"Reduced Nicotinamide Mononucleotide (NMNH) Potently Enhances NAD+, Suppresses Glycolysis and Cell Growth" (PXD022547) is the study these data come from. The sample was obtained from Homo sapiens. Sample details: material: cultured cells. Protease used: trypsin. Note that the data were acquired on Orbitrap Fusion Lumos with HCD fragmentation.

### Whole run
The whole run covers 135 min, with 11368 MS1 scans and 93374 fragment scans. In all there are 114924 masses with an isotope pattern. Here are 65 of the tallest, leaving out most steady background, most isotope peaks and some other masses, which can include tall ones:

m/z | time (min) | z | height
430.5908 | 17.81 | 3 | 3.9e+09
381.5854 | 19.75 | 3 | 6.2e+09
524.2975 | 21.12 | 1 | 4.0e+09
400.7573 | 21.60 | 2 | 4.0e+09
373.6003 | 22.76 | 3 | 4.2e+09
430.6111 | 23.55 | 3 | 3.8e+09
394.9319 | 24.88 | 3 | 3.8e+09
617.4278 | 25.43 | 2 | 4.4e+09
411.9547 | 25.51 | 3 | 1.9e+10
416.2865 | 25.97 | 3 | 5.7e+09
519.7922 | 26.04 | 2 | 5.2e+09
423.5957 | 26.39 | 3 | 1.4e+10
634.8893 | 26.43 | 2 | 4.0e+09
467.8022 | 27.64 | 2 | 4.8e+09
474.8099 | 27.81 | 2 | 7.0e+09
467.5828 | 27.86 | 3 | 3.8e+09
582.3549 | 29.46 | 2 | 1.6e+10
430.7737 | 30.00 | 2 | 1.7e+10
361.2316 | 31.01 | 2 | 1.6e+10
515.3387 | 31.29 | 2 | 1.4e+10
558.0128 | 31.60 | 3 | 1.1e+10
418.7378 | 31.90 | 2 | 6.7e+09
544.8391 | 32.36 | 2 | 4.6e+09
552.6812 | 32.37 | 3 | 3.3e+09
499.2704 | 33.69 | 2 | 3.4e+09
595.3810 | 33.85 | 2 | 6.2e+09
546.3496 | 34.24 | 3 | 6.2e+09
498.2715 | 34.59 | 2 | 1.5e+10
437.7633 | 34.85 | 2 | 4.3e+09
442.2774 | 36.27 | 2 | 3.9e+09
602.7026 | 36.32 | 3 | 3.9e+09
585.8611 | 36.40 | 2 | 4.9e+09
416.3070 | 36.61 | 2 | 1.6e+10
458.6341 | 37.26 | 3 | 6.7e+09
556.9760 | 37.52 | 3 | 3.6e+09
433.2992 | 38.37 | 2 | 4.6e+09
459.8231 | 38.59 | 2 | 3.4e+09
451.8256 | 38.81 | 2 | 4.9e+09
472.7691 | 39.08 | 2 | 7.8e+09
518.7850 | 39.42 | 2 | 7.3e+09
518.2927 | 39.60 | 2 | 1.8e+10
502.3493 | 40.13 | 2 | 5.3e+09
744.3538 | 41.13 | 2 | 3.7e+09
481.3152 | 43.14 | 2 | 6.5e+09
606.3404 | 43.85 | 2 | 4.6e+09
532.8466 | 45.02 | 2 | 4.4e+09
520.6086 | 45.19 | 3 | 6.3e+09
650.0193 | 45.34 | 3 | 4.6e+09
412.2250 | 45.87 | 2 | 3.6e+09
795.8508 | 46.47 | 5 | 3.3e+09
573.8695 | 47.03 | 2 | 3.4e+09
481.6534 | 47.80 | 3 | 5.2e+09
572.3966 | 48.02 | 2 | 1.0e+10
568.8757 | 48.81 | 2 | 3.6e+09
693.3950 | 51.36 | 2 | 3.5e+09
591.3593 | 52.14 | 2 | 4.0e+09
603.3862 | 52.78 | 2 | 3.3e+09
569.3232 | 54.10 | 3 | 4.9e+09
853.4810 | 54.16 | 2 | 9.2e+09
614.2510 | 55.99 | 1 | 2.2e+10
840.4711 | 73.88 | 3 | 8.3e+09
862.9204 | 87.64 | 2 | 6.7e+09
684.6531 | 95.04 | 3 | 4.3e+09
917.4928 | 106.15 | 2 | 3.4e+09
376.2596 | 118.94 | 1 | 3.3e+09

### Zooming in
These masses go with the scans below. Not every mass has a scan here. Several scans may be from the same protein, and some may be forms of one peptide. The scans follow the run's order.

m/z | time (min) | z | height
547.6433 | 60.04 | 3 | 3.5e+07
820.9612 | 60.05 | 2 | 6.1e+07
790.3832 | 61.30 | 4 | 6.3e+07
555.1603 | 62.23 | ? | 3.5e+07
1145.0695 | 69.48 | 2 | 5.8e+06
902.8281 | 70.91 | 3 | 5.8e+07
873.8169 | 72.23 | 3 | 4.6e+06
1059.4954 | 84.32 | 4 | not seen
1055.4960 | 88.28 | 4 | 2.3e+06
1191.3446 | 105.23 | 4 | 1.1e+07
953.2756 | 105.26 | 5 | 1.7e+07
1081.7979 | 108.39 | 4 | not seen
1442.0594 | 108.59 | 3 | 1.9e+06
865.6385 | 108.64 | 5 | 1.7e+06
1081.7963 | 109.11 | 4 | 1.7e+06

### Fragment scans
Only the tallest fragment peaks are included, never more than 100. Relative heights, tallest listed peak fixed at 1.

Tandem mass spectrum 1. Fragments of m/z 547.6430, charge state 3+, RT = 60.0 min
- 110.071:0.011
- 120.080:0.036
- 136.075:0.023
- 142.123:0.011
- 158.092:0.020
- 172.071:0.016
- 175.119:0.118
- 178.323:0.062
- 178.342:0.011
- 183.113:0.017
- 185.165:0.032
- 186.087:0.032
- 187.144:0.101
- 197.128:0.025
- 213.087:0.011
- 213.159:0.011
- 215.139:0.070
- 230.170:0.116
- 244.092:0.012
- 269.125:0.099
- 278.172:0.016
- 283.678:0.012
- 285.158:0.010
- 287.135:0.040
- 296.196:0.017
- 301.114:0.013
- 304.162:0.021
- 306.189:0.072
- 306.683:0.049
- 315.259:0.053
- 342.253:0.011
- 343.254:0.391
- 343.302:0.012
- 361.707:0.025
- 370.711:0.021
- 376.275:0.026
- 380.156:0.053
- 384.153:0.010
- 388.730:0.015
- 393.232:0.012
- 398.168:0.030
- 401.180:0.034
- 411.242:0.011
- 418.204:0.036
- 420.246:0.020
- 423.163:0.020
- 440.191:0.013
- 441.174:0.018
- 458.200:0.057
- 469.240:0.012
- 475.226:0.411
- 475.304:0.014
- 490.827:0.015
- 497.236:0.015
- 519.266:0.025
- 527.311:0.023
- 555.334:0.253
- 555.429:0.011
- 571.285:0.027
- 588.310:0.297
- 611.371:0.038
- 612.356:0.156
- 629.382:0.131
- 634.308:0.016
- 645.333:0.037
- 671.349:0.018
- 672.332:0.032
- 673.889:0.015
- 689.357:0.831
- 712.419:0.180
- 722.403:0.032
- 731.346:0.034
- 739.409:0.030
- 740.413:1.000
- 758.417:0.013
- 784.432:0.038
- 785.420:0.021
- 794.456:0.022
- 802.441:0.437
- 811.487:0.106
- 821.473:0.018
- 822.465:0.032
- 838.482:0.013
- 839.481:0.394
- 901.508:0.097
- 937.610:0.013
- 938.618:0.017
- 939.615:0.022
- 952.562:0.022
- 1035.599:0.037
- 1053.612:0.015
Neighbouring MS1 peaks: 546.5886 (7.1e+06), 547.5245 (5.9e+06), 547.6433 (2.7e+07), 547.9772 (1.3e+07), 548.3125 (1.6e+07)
Fragment assignments:
158.092,y1-NH3
172.071,GN internal
175.119,y1
185.165,VI-CO internal
186.087,GQ internal
187.144,IT-CO internal
197.128,IT-H2O internal
213.087,PD internal
213.159,VI internal
215.139,IT internal
230.170,cleaved tag
244.092,NE internal
285.158,GQV internal
287.135,y2-NH3
301.114,DGQ internal
304.162,y2
315.259,a1
343.254,b1
398.168,PDGQ internal
401.180,y3-NH3
418.204,y3
458.200,y4-NH3
475.226,y4
497.236,PDGQV internal
555.334,b3
571.285,y5-NH3
588.310,y5
612.356,b4
671.349,y6-H2O
672.332,y6-NH3
689.357,y6
712.419,a5
722.403,b5-H2O
740.413,b5
784.432,y7-H2O
785.420,y7-NH3
802.441,y7
811.487,a6
821.473,b6-H2O
839.481,b6
901.508,y8
952.562,b7
1035.599,b8-H2O
1053.612,b8
Best match: [+229.1629]-LPDGQVITIGNER
Probability: 99%
Source protein: Actin, cytoplasmic 2 (ACTG1, P63261) (or a close relative)

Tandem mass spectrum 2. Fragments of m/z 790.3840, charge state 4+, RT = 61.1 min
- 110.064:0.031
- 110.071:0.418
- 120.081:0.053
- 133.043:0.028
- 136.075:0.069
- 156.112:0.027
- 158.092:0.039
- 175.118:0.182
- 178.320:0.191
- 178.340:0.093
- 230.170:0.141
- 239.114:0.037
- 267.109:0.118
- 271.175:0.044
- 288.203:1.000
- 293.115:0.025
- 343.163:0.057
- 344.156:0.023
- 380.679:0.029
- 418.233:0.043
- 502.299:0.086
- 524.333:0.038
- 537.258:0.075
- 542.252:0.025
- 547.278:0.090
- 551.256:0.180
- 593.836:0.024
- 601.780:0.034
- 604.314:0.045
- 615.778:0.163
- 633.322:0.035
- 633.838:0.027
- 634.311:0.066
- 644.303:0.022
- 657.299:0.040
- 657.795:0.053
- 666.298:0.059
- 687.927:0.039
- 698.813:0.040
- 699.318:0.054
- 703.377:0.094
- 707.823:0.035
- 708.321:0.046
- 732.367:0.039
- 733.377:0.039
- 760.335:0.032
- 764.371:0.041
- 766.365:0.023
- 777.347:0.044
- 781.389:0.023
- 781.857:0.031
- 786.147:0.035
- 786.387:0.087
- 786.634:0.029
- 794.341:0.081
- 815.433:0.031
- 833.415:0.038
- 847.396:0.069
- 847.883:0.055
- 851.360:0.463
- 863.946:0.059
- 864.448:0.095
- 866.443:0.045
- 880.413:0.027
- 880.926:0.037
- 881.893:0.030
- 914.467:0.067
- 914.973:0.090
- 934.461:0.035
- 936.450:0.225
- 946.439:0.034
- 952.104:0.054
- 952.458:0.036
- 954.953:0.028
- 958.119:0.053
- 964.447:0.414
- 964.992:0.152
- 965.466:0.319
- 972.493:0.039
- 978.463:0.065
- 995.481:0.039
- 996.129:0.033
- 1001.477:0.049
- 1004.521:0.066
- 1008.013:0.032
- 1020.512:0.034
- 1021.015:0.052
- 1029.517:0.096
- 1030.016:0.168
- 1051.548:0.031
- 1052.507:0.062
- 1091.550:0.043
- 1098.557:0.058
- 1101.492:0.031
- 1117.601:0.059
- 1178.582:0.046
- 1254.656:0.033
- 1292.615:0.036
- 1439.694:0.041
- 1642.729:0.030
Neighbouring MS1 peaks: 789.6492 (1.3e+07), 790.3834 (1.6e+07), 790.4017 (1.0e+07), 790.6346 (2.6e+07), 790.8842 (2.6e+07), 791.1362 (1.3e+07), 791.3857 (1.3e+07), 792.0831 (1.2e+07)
Fragment assignments:
110.071,immonium H
120.081,immonium F
133.043,immonium C(cam)
158.092,y1-NH3
175.118,y1
230.170,cleaved tag
239.114,HE-CO internal
267.109,HE internal
271.175,y2-NH3
288.203,y2
418.233,b2
502.299,y4
542.252,b8-H2O 2+
547.278,b3
551.256,b8 2+
615.778,b9 2+
633.322,y8 2+
634.311,b4
657.299,b10-H2O 2+
657.795,b10-H2O 2+ M+1
666.298,b10 2+
707.823,b11-H2O 2+
708.321,b11-H2O 2+ M+1
732.367,y16 3+
760.335,y6-NH3
777.347,y6
794.341,b5
851.360,b6
863.946,y12 2+
864.448,y12 2+ M+1
881.893,b14-H2O 2+
914.467,y13 2+
914.973,y13 2+ M+1
936.450,a7
946.439,b7-H2O
958.119,y22 3+
964.447,b7
964.992,y14 2+
995.481,b22 3+
1020.512,y15-H2O 2+
1021.015,y15-NH3 2+
1029.517,y15 2+
1030.016,y15 2+ M+1
1101.492,b8
1117.601,y7-NH3
Best match: [+229.1629]-GMESC[+57.0215]GIHETTFNSIMK[+229.1629]C[+57.0215]DVDIR
Probability: 99%
Source protein: Actin, cytoplasmic 2 (ACTG1, P63261) (or a close relative)

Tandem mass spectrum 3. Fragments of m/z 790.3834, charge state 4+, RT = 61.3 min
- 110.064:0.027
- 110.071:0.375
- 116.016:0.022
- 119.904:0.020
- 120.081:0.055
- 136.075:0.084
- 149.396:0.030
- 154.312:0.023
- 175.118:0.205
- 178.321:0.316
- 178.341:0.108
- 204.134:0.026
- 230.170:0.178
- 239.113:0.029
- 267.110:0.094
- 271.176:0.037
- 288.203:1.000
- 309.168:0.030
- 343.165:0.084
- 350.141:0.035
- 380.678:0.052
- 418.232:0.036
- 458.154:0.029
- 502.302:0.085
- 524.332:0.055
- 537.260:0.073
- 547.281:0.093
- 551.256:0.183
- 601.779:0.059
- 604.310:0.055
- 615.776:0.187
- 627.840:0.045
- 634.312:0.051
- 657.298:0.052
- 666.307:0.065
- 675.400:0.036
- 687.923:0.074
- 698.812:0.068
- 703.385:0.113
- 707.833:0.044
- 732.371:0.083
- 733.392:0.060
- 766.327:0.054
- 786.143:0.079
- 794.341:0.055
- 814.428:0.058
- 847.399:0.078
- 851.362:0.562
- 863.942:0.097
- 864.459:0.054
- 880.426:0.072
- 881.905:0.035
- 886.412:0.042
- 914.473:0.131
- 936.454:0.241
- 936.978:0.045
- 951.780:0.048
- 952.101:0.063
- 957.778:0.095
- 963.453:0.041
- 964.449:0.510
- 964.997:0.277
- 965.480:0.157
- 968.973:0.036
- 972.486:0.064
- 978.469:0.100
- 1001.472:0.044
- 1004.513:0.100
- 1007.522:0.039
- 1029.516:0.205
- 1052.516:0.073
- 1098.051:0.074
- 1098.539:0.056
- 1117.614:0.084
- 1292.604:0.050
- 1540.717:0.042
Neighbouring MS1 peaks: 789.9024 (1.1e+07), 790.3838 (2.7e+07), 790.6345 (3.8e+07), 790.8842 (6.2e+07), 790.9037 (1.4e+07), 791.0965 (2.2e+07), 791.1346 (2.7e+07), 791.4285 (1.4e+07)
Same precursor as scan 2 and at about the same time. Shared peaks include that scan's y1, y2, y4, y12 2+, y13 2+, y14 2+, y15 2+ and y16 3+.
Fragment assignments:
110.071,immonium H
120.081,immonium F
175.118,y1
230.170,cleaved tag
239.113,HE-CO internal
267.110,HE internal
271.176,y2-NH3
288.203,y2
309.168,y5 2+
418.232,b2
502.302,y4
547.281,b3
551.256,b8 2+
615.776,b9 2+
634.312,b4
657.298,b10-H2O 2+
666.307,b10 2+
732.371,y16 3+
733.392,y10 2+
786.143,p-NH3 4+
794.341,b5
851.362,b6
863.942,y12 2+
881.905,b14-H2O 2+
886.412,b19 3+
914.473,y13 2+
936.454,a7
957.778,b21 3+
964.449,b7
964.997,y14 2+
1029.516,y15 2+
1098.051,y16 2+
Best match: [+229.1629]-GMESC[+57.0215]GIHETTFNSIMK[+229.1629]C[+57.0215]DVDIR
Probability: 99%
Source protein: Actin, cytoplasmic 2 (ACTG1, P63261) (or a close relative)

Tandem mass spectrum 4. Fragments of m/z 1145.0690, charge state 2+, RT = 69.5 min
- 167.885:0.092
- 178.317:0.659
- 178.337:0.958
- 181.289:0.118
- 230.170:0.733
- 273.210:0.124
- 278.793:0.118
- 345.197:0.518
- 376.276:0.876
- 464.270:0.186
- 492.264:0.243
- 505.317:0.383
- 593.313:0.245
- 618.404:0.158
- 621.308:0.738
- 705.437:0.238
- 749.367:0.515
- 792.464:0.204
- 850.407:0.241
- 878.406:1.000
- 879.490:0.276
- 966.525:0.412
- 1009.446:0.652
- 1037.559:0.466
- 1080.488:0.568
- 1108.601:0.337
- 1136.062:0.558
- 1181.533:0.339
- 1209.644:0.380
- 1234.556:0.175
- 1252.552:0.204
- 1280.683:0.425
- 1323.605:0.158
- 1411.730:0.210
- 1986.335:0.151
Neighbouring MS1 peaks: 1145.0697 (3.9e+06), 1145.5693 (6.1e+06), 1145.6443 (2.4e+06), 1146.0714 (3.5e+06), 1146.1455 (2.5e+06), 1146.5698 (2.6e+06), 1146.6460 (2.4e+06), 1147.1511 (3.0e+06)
Fragment assignments:
230.170,cleaved tag
345.197,b1
376.276,y1
464.270,a2
492.264,b2
505.317,y2
593.313,a3
618.404,y3
621.308,b3
705.437,y4
749.367,b4
792.464,y5
850.407,a5
878.406,b5
879.490,y6
966.525,y7
1009.446,b6
1037.559,y8
1080.488,b7
1108.601,y9
1136.062,p-H2O 2+
1181.533,b8
1209.644,y10
1234.556,b9-H2O
1252.552,b9
1280.683,y11
1323.605,b10
1411.730,y12
Best match: [+229.1629]-DFEQEMATAASSSSLEK[+229.1629]
Probability: 99%
Source protein: Actin, cytoplasmic 2 (ACTG1, P63261) (or a close relative)

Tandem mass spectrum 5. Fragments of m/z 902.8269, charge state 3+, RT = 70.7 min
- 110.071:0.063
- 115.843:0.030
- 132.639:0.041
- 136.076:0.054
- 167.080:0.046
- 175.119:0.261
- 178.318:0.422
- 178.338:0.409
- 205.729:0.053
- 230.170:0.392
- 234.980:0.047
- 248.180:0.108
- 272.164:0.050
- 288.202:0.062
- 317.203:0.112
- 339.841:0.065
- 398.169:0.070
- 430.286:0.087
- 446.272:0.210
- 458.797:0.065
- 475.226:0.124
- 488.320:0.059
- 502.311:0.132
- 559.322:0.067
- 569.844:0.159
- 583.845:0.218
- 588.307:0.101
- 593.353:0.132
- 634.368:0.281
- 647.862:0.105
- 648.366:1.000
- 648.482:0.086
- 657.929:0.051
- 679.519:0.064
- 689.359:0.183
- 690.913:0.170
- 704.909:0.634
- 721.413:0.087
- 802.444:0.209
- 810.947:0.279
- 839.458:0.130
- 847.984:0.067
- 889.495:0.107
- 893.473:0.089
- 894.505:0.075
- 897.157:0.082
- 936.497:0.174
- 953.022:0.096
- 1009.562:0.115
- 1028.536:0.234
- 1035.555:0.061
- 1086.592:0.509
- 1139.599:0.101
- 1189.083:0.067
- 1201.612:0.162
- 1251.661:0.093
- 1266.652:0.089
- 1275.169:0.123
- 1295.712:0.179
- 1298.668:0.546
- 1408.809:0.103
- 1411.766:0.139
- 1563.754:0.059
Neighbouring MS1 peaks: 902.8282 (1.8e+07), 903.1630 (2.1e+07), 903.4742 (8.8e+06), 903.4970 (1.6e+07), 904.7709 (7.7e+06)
Relative to scan 1, this peptide measures about 1065.55 Da heavier. The peaks in common include that scan's y1, y4, y5, y6 and y7. Shifted by that mass: scan 1's b1 to 1408.809 (b8 here).
Fragment assignments:
136.076,immonium Y
175.119,y1
230.170,cleaved tag
317.203,b1
398.169,PDGQ internal
430.286,b2
458.797,b4 2+
475.226,y4
502.311,b5 2+
583.845,b6 2+
588.307,y5
648.366,b7 2+
689.359,y6
704.909,b8 2+
802.444,y7
810.947,b10 2+
839.458,b11 2+
897.157,p-NH3 3+
953.022,b13 2+
1009.562,b14 2+
1086.592,y10
1201.612,y11
1298.668,y12
1408.809,b8
Best match: [+229.1629]-SLEK[+229.1629]SYELPDGQVITIGNER
Probability: 99%
Source protein: Actin, cytoplasmic 2 (ACTG1, P63261) (or a close relative)

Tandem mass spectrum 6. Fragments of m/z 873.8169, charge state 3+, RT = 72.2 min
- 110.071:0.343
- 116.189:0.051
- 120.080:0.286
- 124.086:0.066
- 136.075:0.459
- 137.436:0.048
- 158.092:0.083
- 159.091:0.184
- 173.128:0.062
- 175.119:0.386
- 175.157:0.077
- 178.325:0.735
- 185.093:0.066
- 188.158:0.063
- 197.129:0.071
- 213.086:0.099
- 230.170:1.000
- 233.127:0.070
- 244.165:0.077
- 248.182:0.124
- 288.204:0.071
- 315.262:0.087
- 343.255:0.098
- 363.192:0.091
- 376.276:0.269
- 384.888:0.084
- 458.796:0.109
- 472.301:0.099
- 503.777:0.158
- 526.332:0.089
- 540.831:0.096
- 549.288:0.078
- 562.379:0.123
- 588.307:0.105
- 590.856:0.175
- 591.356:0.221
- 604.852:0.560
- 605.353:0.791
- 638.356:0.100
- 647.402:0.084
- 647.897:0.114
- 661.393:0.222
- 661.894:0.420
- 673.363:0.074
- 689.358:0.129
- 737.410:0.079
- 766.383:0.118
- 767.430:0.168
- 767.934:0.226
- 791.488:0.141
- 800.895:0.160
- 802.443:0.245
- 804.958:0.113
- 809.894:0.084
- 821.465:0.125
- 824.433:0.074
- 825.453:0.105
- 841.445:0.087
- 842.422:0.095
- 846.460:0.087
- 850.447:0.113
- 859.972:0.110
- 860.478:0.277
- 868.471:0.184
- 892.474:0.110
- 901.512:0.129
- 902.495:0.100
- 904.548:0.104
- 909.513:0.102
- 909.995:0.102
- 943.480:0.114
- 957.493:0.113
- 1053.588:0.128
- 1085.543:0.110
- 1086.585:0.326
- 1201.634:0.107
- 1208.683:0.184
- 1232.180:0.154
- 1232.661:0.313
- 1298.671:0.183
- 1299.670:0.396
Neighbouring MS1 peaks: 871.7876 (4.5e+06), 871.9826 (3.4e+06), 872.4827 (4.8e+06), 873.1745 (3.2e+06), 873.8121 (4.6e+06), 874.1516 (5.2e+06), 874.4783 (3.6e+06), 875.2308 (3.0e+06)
Compared with scan 5, this peptide measures about 87.03 Da lighter. Recurring here: that scan's y1, y5, y6, y7, y10, y11 and y12. Moved by the same mass, divided by the ion's charge: that scan's b2 to 343.255 (b1 here), b5 2+ to 458.796 (b4 2+ here), b7 2+ to 604.852 (b6 2+ here), b8 2+ to 661.393 (b7 2+ here), b10 2+ to 767.430 (b9 2+ here).
Fragment assignments:
136.075,immonium Y
158.092,y1-NH3
175.119,y1
230.170,cleaved tag
315.262,a1
343.255,b1
458.796,b4 2+
472.301,b2
588.307,y5
604.852,b6 2+
605.353,b6 2+ M+1
661.393,b7 2+
689.358,y6
767.430,b9 2+
767.934,b9 2+ M+1
802.443,y7
859.972,b11 2+
901.512,y8
909.513,b12 2+
1086.585,y10
1201.634,y11
1208.683,b6
1298.671,y12
Best match: [+229.1629]-LEK[+229.1629]SYELPDGQVITIGNER
Probability: 99%
Source protein: Actin, cytoplasmic 2 (ACTG1, P63261) (or a close relative)

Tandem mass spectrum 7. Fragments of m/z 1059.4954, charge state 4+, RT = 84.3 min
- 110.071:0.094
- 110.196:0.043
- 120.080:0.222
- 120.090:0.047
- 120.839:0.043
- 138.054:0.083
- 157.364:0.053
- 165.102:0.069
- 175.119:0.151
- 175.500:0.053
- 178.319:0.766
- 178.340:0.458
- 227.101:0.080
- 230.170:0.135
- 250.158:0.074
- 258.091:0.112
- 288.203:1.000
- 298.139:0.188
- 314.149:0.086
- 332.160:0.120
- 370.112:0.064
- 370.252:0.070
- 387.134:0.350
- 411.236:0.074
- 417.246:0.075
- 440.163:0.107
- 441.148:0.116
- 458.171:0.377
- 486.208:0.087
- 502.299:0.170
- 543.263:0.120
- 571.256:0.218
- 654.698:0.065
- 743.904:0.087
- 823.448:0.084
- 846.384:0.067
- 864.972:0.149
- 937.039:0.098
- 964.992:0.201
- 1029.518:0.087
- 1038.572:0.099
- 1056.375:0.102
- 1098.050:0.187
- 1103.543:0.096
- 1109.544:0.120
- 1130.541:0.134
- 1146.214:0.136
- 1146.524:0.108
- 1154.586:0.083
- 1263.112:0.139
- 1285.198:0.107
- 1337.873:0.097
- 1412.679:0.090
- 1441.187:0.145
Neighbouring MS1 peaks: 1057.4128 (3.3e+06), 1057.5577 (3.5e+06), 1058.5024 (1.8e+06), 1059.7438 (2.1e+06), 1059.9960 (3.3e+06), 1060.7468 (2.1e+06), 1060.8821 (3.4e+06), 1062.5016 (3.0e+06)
Compared with scan 2, this peptide measures about 1076.45 Da heavier. The peaks in common include that scan's y1, y2, y4, y14 2+ and y15 2+.
Fragment assignments:
110.071,immonium H
120.080,immonium F
175.119,y1
227.101,PE internal
230.170,cleaved tag
258.091,b2
288.203,y2
298.139,PEA internal
314.149,PSF-H2O internal
332.160,PSF internal
387.134,b3
440.163,b4-H2O
458.171,b4
502.299,y4
543.263,a5
571.256,b5
846.384,b7
964.992,y14 2+
1029.518,y15 2+
1098.050,y16 2+
1130.541,y27 3+
1154.586,y17 2+
1263.112,y19 2+
Best match: C[+57.0215]PEALFQPSFLGM[+15.9949]ESC[+57.0215]GIHETTFNSIMK[+229.1629]C[+57.0215]DVDIR
Probability: 85%
Source protein: Actin, cytoplasmic 2 (ACTG1, P63261) (or a close relative)

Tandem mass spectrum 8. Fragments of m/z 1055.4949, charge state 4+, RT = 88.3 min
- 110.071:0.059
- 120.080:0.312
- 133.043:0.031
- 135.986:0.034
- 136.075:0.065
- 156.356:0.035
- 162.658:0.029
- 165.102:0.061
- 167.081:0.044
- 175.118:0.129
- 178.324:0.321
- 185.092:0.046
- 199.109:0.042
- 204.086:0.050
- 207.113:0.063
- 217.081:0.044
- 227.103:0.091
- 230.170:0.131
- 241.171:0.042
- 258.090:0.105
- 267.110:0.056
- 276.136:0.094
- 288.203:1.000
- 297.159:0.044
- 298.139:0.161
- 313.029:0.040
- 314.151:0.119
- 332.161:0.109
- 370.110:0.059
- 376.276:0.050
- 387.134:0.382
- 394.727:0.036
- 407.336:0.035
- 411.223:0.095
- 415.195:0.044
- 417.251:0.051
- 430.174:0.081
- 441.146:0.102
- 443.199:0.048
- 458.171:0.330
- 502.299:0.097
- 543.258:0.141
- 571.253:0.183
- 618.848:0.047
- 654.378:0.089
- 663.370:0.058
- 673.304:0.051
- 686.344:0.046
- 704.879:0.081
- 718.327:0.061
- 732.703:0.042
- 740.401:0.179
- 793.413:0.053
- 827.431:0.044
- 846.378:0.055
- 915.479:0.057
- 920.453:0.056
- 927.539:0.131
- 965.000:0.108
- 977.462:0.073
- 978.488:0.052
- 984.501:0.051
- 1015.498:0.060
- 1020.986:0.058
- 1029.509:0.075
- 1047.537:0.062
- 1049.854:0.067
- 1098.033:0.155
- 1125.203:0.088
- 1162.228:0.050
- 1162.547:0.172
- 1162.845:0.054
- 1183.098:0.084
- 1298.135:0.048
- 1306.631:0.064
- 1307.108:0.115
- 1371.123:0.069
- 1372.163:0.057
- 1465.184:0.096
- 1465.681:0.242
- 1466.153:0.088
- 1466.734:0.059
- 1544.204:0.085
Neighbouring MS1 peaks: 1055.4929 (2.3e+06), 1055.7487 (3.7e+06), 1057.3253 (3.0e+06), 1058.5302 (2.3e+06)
Compared with scan 7, this peptide measures about 16.00 Da lighter. The peaks in common include scan 7's b5, b7, y1, y2, y4, y14 2+, y15 2+ and y16 2+. Shifted by that mass, divided by the ion's charge: scan 7's y27 3+ to 1125.203.
Fragment assignments:
110.071,immonium H
120.080,immonium F
133.043,a1
167.081,PS-H2O internal
175.118,y1
185.092,PS internal
199.109,PE-CO internal
217.081,ES internal
227.103,PE internal
230.170,cleaved tag
258.090,b2
267.110,HE internal
276.136,FQ internal
288.203,y2
298.139,PEA internal
314.151,PSF-H2O internal
332.161,PSF internal
387.134,b3
411.223,PEAL internal
430.174,a4
458.171,b4
502.299,y4
543.258,a5
571.253,b5
718.327,b6
846.378,b7
965.000,y14 2+
1020.986,y15-NH3 2+
1029.509,y15 2+
1098.033,y16 2+
1125.203,y27 3+
1183.098,y18 2+
1298.135,y20-NH3 2+
1306.631,y20 2+
1465.184,y23 2+
1465.681,y23 2+ M+1
Best match: C[+57.0215]PEALFQPSFLGMESC[+57.0215]GIHETTFNSIMK[+229.1629]C[+57.0215]DVDIR
Probability: 90%
Source protein: Actin, cytoplasmic 2 (ACTG1, P63261) (or a close relative)

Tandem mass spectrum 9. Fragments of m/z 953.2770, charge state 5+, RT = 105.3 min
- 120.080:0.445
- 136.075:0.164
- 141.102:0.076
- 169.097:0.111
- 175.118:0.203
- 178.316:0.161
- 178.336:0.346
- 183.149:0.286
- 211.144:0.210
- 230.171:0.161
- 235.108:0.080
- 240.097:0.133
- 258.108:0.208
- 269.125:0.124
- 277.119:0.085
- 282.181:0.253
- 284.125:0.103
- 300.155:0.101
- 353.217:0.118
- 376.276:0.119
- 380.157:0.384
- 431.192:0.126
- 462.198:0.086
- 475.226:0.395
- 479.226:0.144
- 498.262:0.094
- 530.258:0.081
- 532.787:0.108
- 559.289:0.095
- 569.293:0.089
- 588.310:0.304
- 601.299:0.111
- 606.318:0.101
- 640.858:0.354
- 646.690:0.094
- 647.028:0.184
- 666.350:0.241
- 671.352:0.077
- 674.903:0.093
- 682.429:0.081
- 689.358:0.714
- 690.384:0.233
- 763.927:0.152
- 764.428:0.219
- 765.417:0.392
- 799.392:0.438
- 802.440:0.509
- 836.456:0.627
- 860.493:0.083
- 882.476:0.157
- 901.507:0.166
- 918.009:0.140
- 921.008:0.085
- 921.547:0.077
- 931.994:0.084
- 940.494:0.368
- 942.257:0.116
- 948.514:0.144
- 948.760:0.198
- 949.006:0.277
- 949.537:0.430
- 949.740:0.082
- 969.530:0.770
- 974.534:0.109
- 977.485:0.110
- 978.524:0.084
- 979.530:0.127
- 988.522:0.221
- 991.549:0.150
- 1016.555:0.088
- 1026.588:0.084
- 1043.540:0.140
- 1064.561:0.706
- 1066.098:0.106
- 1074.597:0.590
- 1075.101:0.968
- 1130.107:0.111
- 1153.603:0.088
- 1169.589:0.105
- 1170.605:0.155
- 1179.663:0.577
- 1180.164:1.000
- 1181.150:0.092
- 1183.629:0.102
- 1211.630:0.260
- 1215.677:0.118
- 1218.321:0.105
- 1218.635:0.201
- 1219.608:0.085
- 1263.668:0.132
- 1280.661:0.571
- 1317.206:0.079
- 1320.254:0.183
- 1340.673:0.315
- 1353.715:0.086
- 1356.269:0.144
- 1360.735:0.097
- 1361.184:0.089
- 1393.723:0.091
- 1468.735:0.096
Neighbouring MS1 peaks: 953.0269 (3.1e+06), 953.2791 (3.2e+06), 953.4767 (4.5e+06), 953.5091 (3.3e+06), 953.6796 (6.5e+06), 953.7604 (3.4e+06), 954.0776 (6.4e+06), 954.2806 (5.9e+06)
Against scan 5, the neutral mass is about 2055.89 Da heavier. The peaks in common include scan 5's y1, y4, y5, y6 and y7.
Fragment assignments:
120.080,immonium F
136.075,immonium Y
175.118,y1
230.171,cleaved tag
300.155,ALD internal
380.157,PD[-18.0106]GQ internal
475.226,y4
479.226,PD[-18.0106]GQV internal
588.310,y5
666.350,b3
671.352,y6-H2O
689.358,y6
765.417,b4
802.440,y7
836.456,b5
901.507,y8
921.547,a6
949.537,b6
988.522,y26 3+
1064.561,b7
1130.107,y18 2+
1211.630,b8
1280.661,y12
1340.673,b9
1468.735,b10
Best match: [+229.1629]-LC[+57.0215]YVALDFEQEMATAASSSSLEK[+229.1629]SYELPD[-18.0106]GQVITIGNER
Probability: 80%
Source protein: Actin, cytoplasmic 2 (ACTG1, P63261) (or a close relative), if the peptide is right

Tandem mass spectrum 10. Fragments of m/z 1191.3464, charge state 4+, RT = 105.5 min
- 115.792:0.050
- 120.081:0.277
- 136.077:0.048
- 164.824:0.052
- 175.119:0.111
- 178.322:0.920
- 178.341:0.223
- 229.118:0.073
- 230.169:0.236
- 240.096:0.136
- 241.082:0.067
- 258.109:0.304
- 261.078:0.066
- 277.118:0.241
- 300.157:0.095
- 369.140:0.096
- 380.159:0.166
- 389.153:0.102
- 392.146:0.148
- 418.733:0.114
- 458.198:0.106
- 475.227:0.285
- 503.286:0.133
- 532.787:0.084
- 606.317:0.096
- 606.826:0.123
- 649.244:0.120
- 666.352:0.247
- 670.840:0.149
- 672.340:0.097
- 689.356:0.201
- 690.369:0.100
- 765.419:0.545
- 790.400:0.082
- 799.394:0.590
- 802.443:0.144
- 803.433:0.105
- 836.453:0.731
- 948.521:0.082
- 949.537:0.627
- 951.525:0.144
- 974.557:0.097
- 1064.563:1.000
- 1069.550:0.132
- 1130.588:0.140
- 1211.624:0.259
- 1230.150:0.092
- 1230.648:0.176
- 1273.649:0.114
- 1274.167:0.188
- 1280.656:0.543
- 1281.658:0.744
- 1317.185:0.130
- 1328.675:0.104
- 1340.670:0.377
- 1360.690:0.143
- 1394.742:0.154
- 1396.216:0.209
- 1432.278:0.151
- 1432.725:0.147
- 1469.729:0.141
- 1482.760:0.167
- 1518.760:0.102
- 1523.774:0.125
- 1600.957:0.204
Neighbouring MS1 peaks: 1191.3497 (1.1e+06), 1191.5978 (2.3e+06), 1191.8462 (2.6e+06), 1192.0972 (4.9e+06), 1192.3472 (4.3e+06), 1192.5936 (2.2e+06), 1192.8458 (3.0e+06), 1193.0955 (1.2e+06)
Fragment assignments:
120.081,immonium F
136.077,immonium Y
175.119,y1
229.118,LD internal
230.169,cleaved tag
240.096,EQ-H2O internal
258.109,EQ internal
277.118,FE internal
300.157,ALD internal
380.159,PD[-18.0106]GQ internal
392.146,DFE internal
458.198,y4-NH3
475.227,y4
503.286,b2
666.352,b3
672.340,y6-NH3
689.356,y6
765.419,b4
802.443,y7
836.453,b5
949.537,b6
1064.563,b7
1069.550,y10-NH3
1211.624,b8
1230.150,y20 2+
1230.648,y20 2+ M+1
1273.649,y21 2+
1280.656,y12
1281.658,y12 M+1
1317.185,y22 2+
1340.670,b9
1360.690,y23 2+
1396.216,y24 2+
Best match: [+229.1629]-LC[+57.0215]YVALDFEQEMATAASSSSLEK[+229.1629]SYELPD[-18.0106]GQVITIGNER
Probability: 35%
Source protein: Actin, cytoplasmic 2 (ACTG1, P63261) (or a close relative), if the peptide is right

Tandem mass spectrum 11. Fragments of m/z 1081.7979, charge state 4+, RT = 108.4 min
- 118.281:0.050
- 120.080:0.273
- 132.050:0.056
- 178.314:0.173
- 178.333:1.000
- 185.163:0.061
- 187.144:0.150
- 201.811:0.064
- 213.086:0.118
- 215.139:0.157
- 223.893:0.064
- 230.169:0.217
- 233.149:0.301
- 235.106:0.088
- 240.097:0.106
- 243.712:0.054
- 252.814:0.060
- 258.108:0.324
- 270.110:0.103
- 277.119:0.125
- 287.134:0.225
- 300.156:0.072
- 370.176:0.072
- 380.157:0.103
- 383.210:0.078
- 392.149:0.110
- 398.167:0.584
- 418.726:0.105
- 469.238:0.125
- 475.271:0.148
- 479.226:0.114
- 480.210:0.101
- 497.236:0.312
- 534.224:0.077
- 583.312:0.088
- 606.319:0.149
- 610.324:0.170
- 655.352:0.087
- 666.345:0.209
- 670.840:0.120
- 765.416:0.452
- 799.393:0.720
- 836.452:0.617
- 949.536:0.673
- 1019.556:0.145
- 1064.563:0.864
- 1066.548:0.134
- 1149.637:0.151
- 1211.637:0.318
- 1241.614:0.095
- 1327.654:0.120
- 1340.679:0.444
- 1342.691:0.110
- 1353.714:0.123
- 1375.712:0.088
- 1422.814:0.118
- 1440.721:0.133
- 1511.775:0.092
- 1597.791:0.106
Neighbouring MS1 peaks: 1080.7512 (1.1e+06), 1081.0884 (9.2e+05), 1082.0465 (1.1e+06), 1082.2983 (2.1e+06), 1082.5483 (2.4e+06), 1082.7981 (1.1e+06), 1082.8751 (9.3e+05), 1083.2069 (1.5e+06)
Fragment assignments:
120.080,immonium F
215.139,y2-H2O
230.169,cleaved tag
233.149,y2
270.110,PDG internal
300.156,ALD internal
398.167,PDGQ internal
497.236,PDGQV internal
666.345,b3
765.416,b4
836.452,b5
949.536,b6
1064.563,b7
1211.637,b8
1340.679,b9
Best match: [+229.1629]-LC[+57.0215]YVALDFEQEMATAASSSSLEK[+229.1629]SYELPDGQVITI
Probability: 90%
Source protein: Actin, cytoplasmic 2 (ACTG1, P63261) (or a close relative)

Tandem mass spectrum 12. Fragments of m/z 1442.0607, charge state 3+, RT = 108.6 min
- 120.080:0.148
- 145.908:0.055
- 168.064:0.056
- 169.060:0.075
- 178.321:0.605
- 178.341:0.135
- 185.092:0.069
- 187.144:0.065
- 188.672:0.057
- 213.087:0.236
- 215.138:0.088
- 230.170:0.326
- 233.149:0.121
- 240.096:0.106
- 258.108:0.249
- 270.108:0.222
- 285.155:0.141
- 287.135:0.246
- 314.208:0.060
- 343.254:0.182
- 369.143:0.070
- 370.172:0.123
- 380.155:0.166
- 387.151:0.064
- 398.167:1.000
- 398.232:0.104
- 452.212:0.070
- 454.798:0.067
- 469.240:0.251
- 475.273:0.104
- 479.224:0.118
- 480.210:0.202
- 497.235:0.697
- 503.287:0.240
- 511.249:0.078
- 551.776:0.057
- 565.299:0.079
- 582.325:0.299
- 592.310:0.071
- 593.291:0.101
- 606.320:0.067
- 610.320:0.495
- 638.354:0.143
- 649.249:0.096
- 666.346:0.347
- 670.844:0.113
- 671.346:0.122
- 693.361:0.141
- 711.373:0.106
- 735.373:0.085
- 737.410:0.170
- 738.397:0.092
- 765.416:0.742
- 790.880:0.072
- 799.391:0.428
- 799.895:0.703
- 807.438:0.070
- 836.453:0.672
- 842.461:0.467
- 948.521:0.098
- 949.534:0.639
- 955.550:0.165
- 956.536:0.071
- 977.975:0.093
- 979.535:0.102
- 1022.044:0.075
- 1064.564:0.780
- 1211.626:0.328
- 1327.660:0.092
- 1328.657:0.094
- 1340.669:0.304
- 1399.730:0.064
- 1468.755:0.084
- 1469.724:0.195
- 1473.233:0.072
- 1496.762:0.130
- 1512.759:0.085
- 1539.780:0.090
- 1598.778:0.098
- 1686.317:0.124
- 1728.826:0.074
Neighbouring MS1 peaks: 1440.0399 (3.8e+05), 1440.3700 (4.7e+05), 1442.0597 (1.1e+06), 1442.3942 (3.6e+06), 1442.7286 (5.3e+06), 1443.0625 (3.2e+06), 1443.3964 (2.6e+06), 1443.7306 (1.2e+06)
Same neutral mass as scan 11, at another charge and at about the same time. The peaks in common include that scan's b3, b4, b5, b6, b7, b8, b9 and y2.
Fragment assignments:
120.080,immonium F
215.138,y2-H2O
230.170,cleaved tag
233.149,y2
270.108,PDG internal
285.155,GQV internal
314.208,VIT internal
343.254,b1
369.143,EQE-H2O internal
387.151,EQE internal
398.167,PDGQ internal
497.235,PDGQV internal
503.287,b2
610.320,PDGQVI internal
638.354,a3
666.346,b3
765.416,b4
836.453,b5
842.461,y8
949.534,b6
955.550,y9
1064.564,b7
1211.626,b8
1340.669,b9
1728.826,b12
Best match: [+229.1629]-LC[+57.0215]YVALDFEQEMATAASSSSLEK[+229.1629]SYELPDGQVITI
Probability: 90%
Source protein: Actin, cytoplasmic 2 (ACTG1, P63261) (or a close relative)

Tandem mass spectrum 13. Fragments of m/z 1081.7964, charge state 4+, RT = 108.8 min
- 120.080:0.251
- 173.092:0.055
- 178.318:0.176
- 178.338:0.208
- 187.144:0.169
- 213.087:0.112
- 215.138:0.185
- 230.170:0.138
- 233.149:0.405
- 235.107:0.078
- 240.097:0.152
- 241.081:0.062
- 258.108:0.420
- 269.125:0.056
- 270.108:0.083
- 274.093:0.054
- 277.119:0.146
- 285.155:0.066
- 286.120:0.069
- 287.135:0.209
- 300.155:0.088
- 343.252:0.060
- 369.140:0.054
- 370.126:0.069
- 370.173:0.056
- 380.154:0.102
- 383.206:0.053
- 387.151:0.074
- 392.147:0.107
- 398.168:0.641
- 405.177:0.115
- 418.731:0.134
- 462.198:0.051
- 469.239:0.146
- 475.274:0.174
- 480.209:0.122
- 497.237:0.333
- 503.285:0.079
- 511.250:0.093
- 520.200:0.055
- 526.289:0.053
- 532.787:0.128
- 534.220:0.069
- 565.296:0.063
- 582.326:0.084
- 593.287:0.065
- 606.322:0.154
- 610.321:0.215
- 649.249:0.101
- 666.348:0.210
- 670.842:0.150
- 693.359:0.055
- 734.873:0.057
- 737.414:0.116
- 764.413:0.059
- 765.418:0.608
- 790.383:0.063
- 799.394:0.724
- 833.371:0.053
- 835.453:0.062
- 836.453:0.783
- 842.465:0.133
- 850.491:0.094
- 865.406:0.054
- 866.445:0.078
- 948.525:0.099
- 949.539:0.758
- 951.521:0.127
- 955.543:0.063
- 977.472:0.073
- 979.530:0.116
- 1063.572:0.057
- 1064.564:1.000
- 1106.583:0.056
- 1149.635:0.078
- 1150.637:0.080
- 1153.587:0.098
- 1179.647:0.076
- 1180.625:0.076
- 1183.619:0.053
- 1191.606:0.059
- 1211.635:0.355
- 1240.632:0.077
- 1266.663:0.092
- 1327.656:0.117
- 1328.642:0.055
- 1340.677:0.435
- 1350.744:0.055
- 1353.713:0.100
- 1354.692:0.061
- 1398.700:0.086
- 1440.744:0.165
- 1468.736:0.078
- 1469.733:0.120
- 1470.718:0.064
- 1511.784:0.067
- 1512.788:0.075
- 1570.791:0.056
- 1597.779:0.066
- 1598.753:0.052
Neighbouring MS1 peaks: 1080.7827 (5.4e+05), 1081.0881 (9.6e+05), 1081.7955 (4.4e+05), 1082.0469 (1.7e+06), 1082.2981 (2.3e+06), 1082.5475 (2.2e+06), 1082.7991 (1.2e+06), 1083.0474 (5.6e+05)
The same neutral mass as scan 12, at another charge and at about the same time. Recurring here: scan 12's b5, b6, b7, b8, b9, y2, y8 and y9.
Fragment assignments:
120.080,immonium F
215.138,y2-H2O
230.170,cleaved tag
233.149,y2
270.108,PDG internal
285.155,GQV internal
300.155,ALD internal
343.252,b1
369.140,EQE-H2O internal
387.151,EQE internal
392.147,DFE internal
398.168,PDGQ internal
405.177,FEQ internal
497.237,PDGQV internal
503.285,b2
534.220,FEQE internal
610.321,PDGQVI internal
666.348,b3
765.418,b4
836.453,b5
842.465,y8
949.539,b6
955.543,y9
1064.564,b7
1211.635,b8
1340.677,b9
1440.744,a10
1468.736,b10
1469.733,b10 M+1
1597.779,b11
Best match: [+229.1629]-LC[+57.0215]YVALDFEQEMATAASSSSLEK[+229.1629]SYELPDGQVITI
Probability: 90%
Source protein: Actin, cytoplasmic 2 (ACTG1, P63261) (or a close relative)

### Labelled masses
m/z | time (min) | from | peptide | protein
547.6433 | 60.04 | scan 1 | [+229.1629]-LPDGQVITIGNER | ACTG1 (or a close relative)
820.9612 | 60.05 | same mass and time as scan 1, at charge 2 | [+229.1629]-LPDGQVITIGNER | ACTG1 (or a close relative)
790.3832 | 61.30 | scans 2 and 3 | [+229.1629]-GMESC[+57.0215]GIHETTFNSIMK[+229.1629]C[+57.0215]DVDIR | ACTG1 (or a close relative)
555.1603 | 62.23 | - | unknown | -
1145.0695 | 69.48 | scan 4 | [+229.1629]-DFEQEMATAASSSSLEK[+229.1629] | ACTG1 (or a close relative)
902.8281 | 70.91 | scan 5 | [+229.1629]-SLEK[+229.1629]SYELPDGQVITIGNER | ACTG1 (or a close relative)
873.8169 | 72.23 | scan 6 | [+229.1629]-LEK[+229.1629]SYELPDGQVITIGNER | ACTG1 (or a close relative)
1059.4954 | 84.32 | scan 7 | C[+57.0215]PEALFQPSFLGM[+15.9949]ESC[+57.0215]GIHETTFNSIMK[+229.1629]C[+57.0215]DVDIR | ACTG1 (or a close relative)
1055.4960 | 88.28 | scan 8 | C[+57.0215]PEALFQPSFLGMESC[+57.0215]GIHETTFNSIMK[+229.1629]C[+57.0215]DVDIR | ACTG1 (or a close relative)
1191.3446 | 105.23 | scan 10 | [+229.1629]-LC[+57.0215]YVALDFEQEMATAASSSSLEK[+229.1629]SYELPD[-18.0106]GQVITIGNER (only a guess) | ACTG1 (or a close relative), if the peptide is right
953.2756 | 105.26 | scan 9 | [+229.1629]-LC[+57.0215]YVALDFEQEMATAASSSSLEK[+229.1629]SYELPD[-18.0106]GQVITIGNER (uncertain) | ACTG1 (or a close relative), if the peptide is right
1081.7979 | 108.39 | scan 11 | [+229.1629]-LC[+57.0215]YVALDFEQEMATAASSSSLEK[+229.1629]SYELPDGQVITI | ACTG1 (or a close relative)
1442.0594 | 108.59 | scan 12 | [+229.1629]-LC[+57.0215]YVALDFEQEMATAASSSSLEK[+229.1629]SYELPDGQVITI | ACTG1 (or a close relative)
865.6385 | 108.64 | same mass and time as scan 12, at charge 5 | [+229.1629]-LC[+57.0215]YVALDFEQEMATAASSSSLEK[+229.1629]SYELPDGQVITI | ACTG1 (or a close relative)
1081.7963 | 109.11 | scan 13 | [+229.1629]-LC[+57.0215]YVALDFEQEMATAASSSSLEK[+229.1629]SYELPDGQVITI | ACTG1 (or a close relative)

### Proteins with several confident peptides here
- Scans 1, 2, 3, 4, 5, 6, 7, 8, 11, 12 and 13: 7 peptides of Actin, cytoplasmic 2 (ACTG1, P63261). These scans cover residues 216-254 and 257-290 of its 375 residues. Each could also come from a close relative. Scans 9 and 10 may belong here too.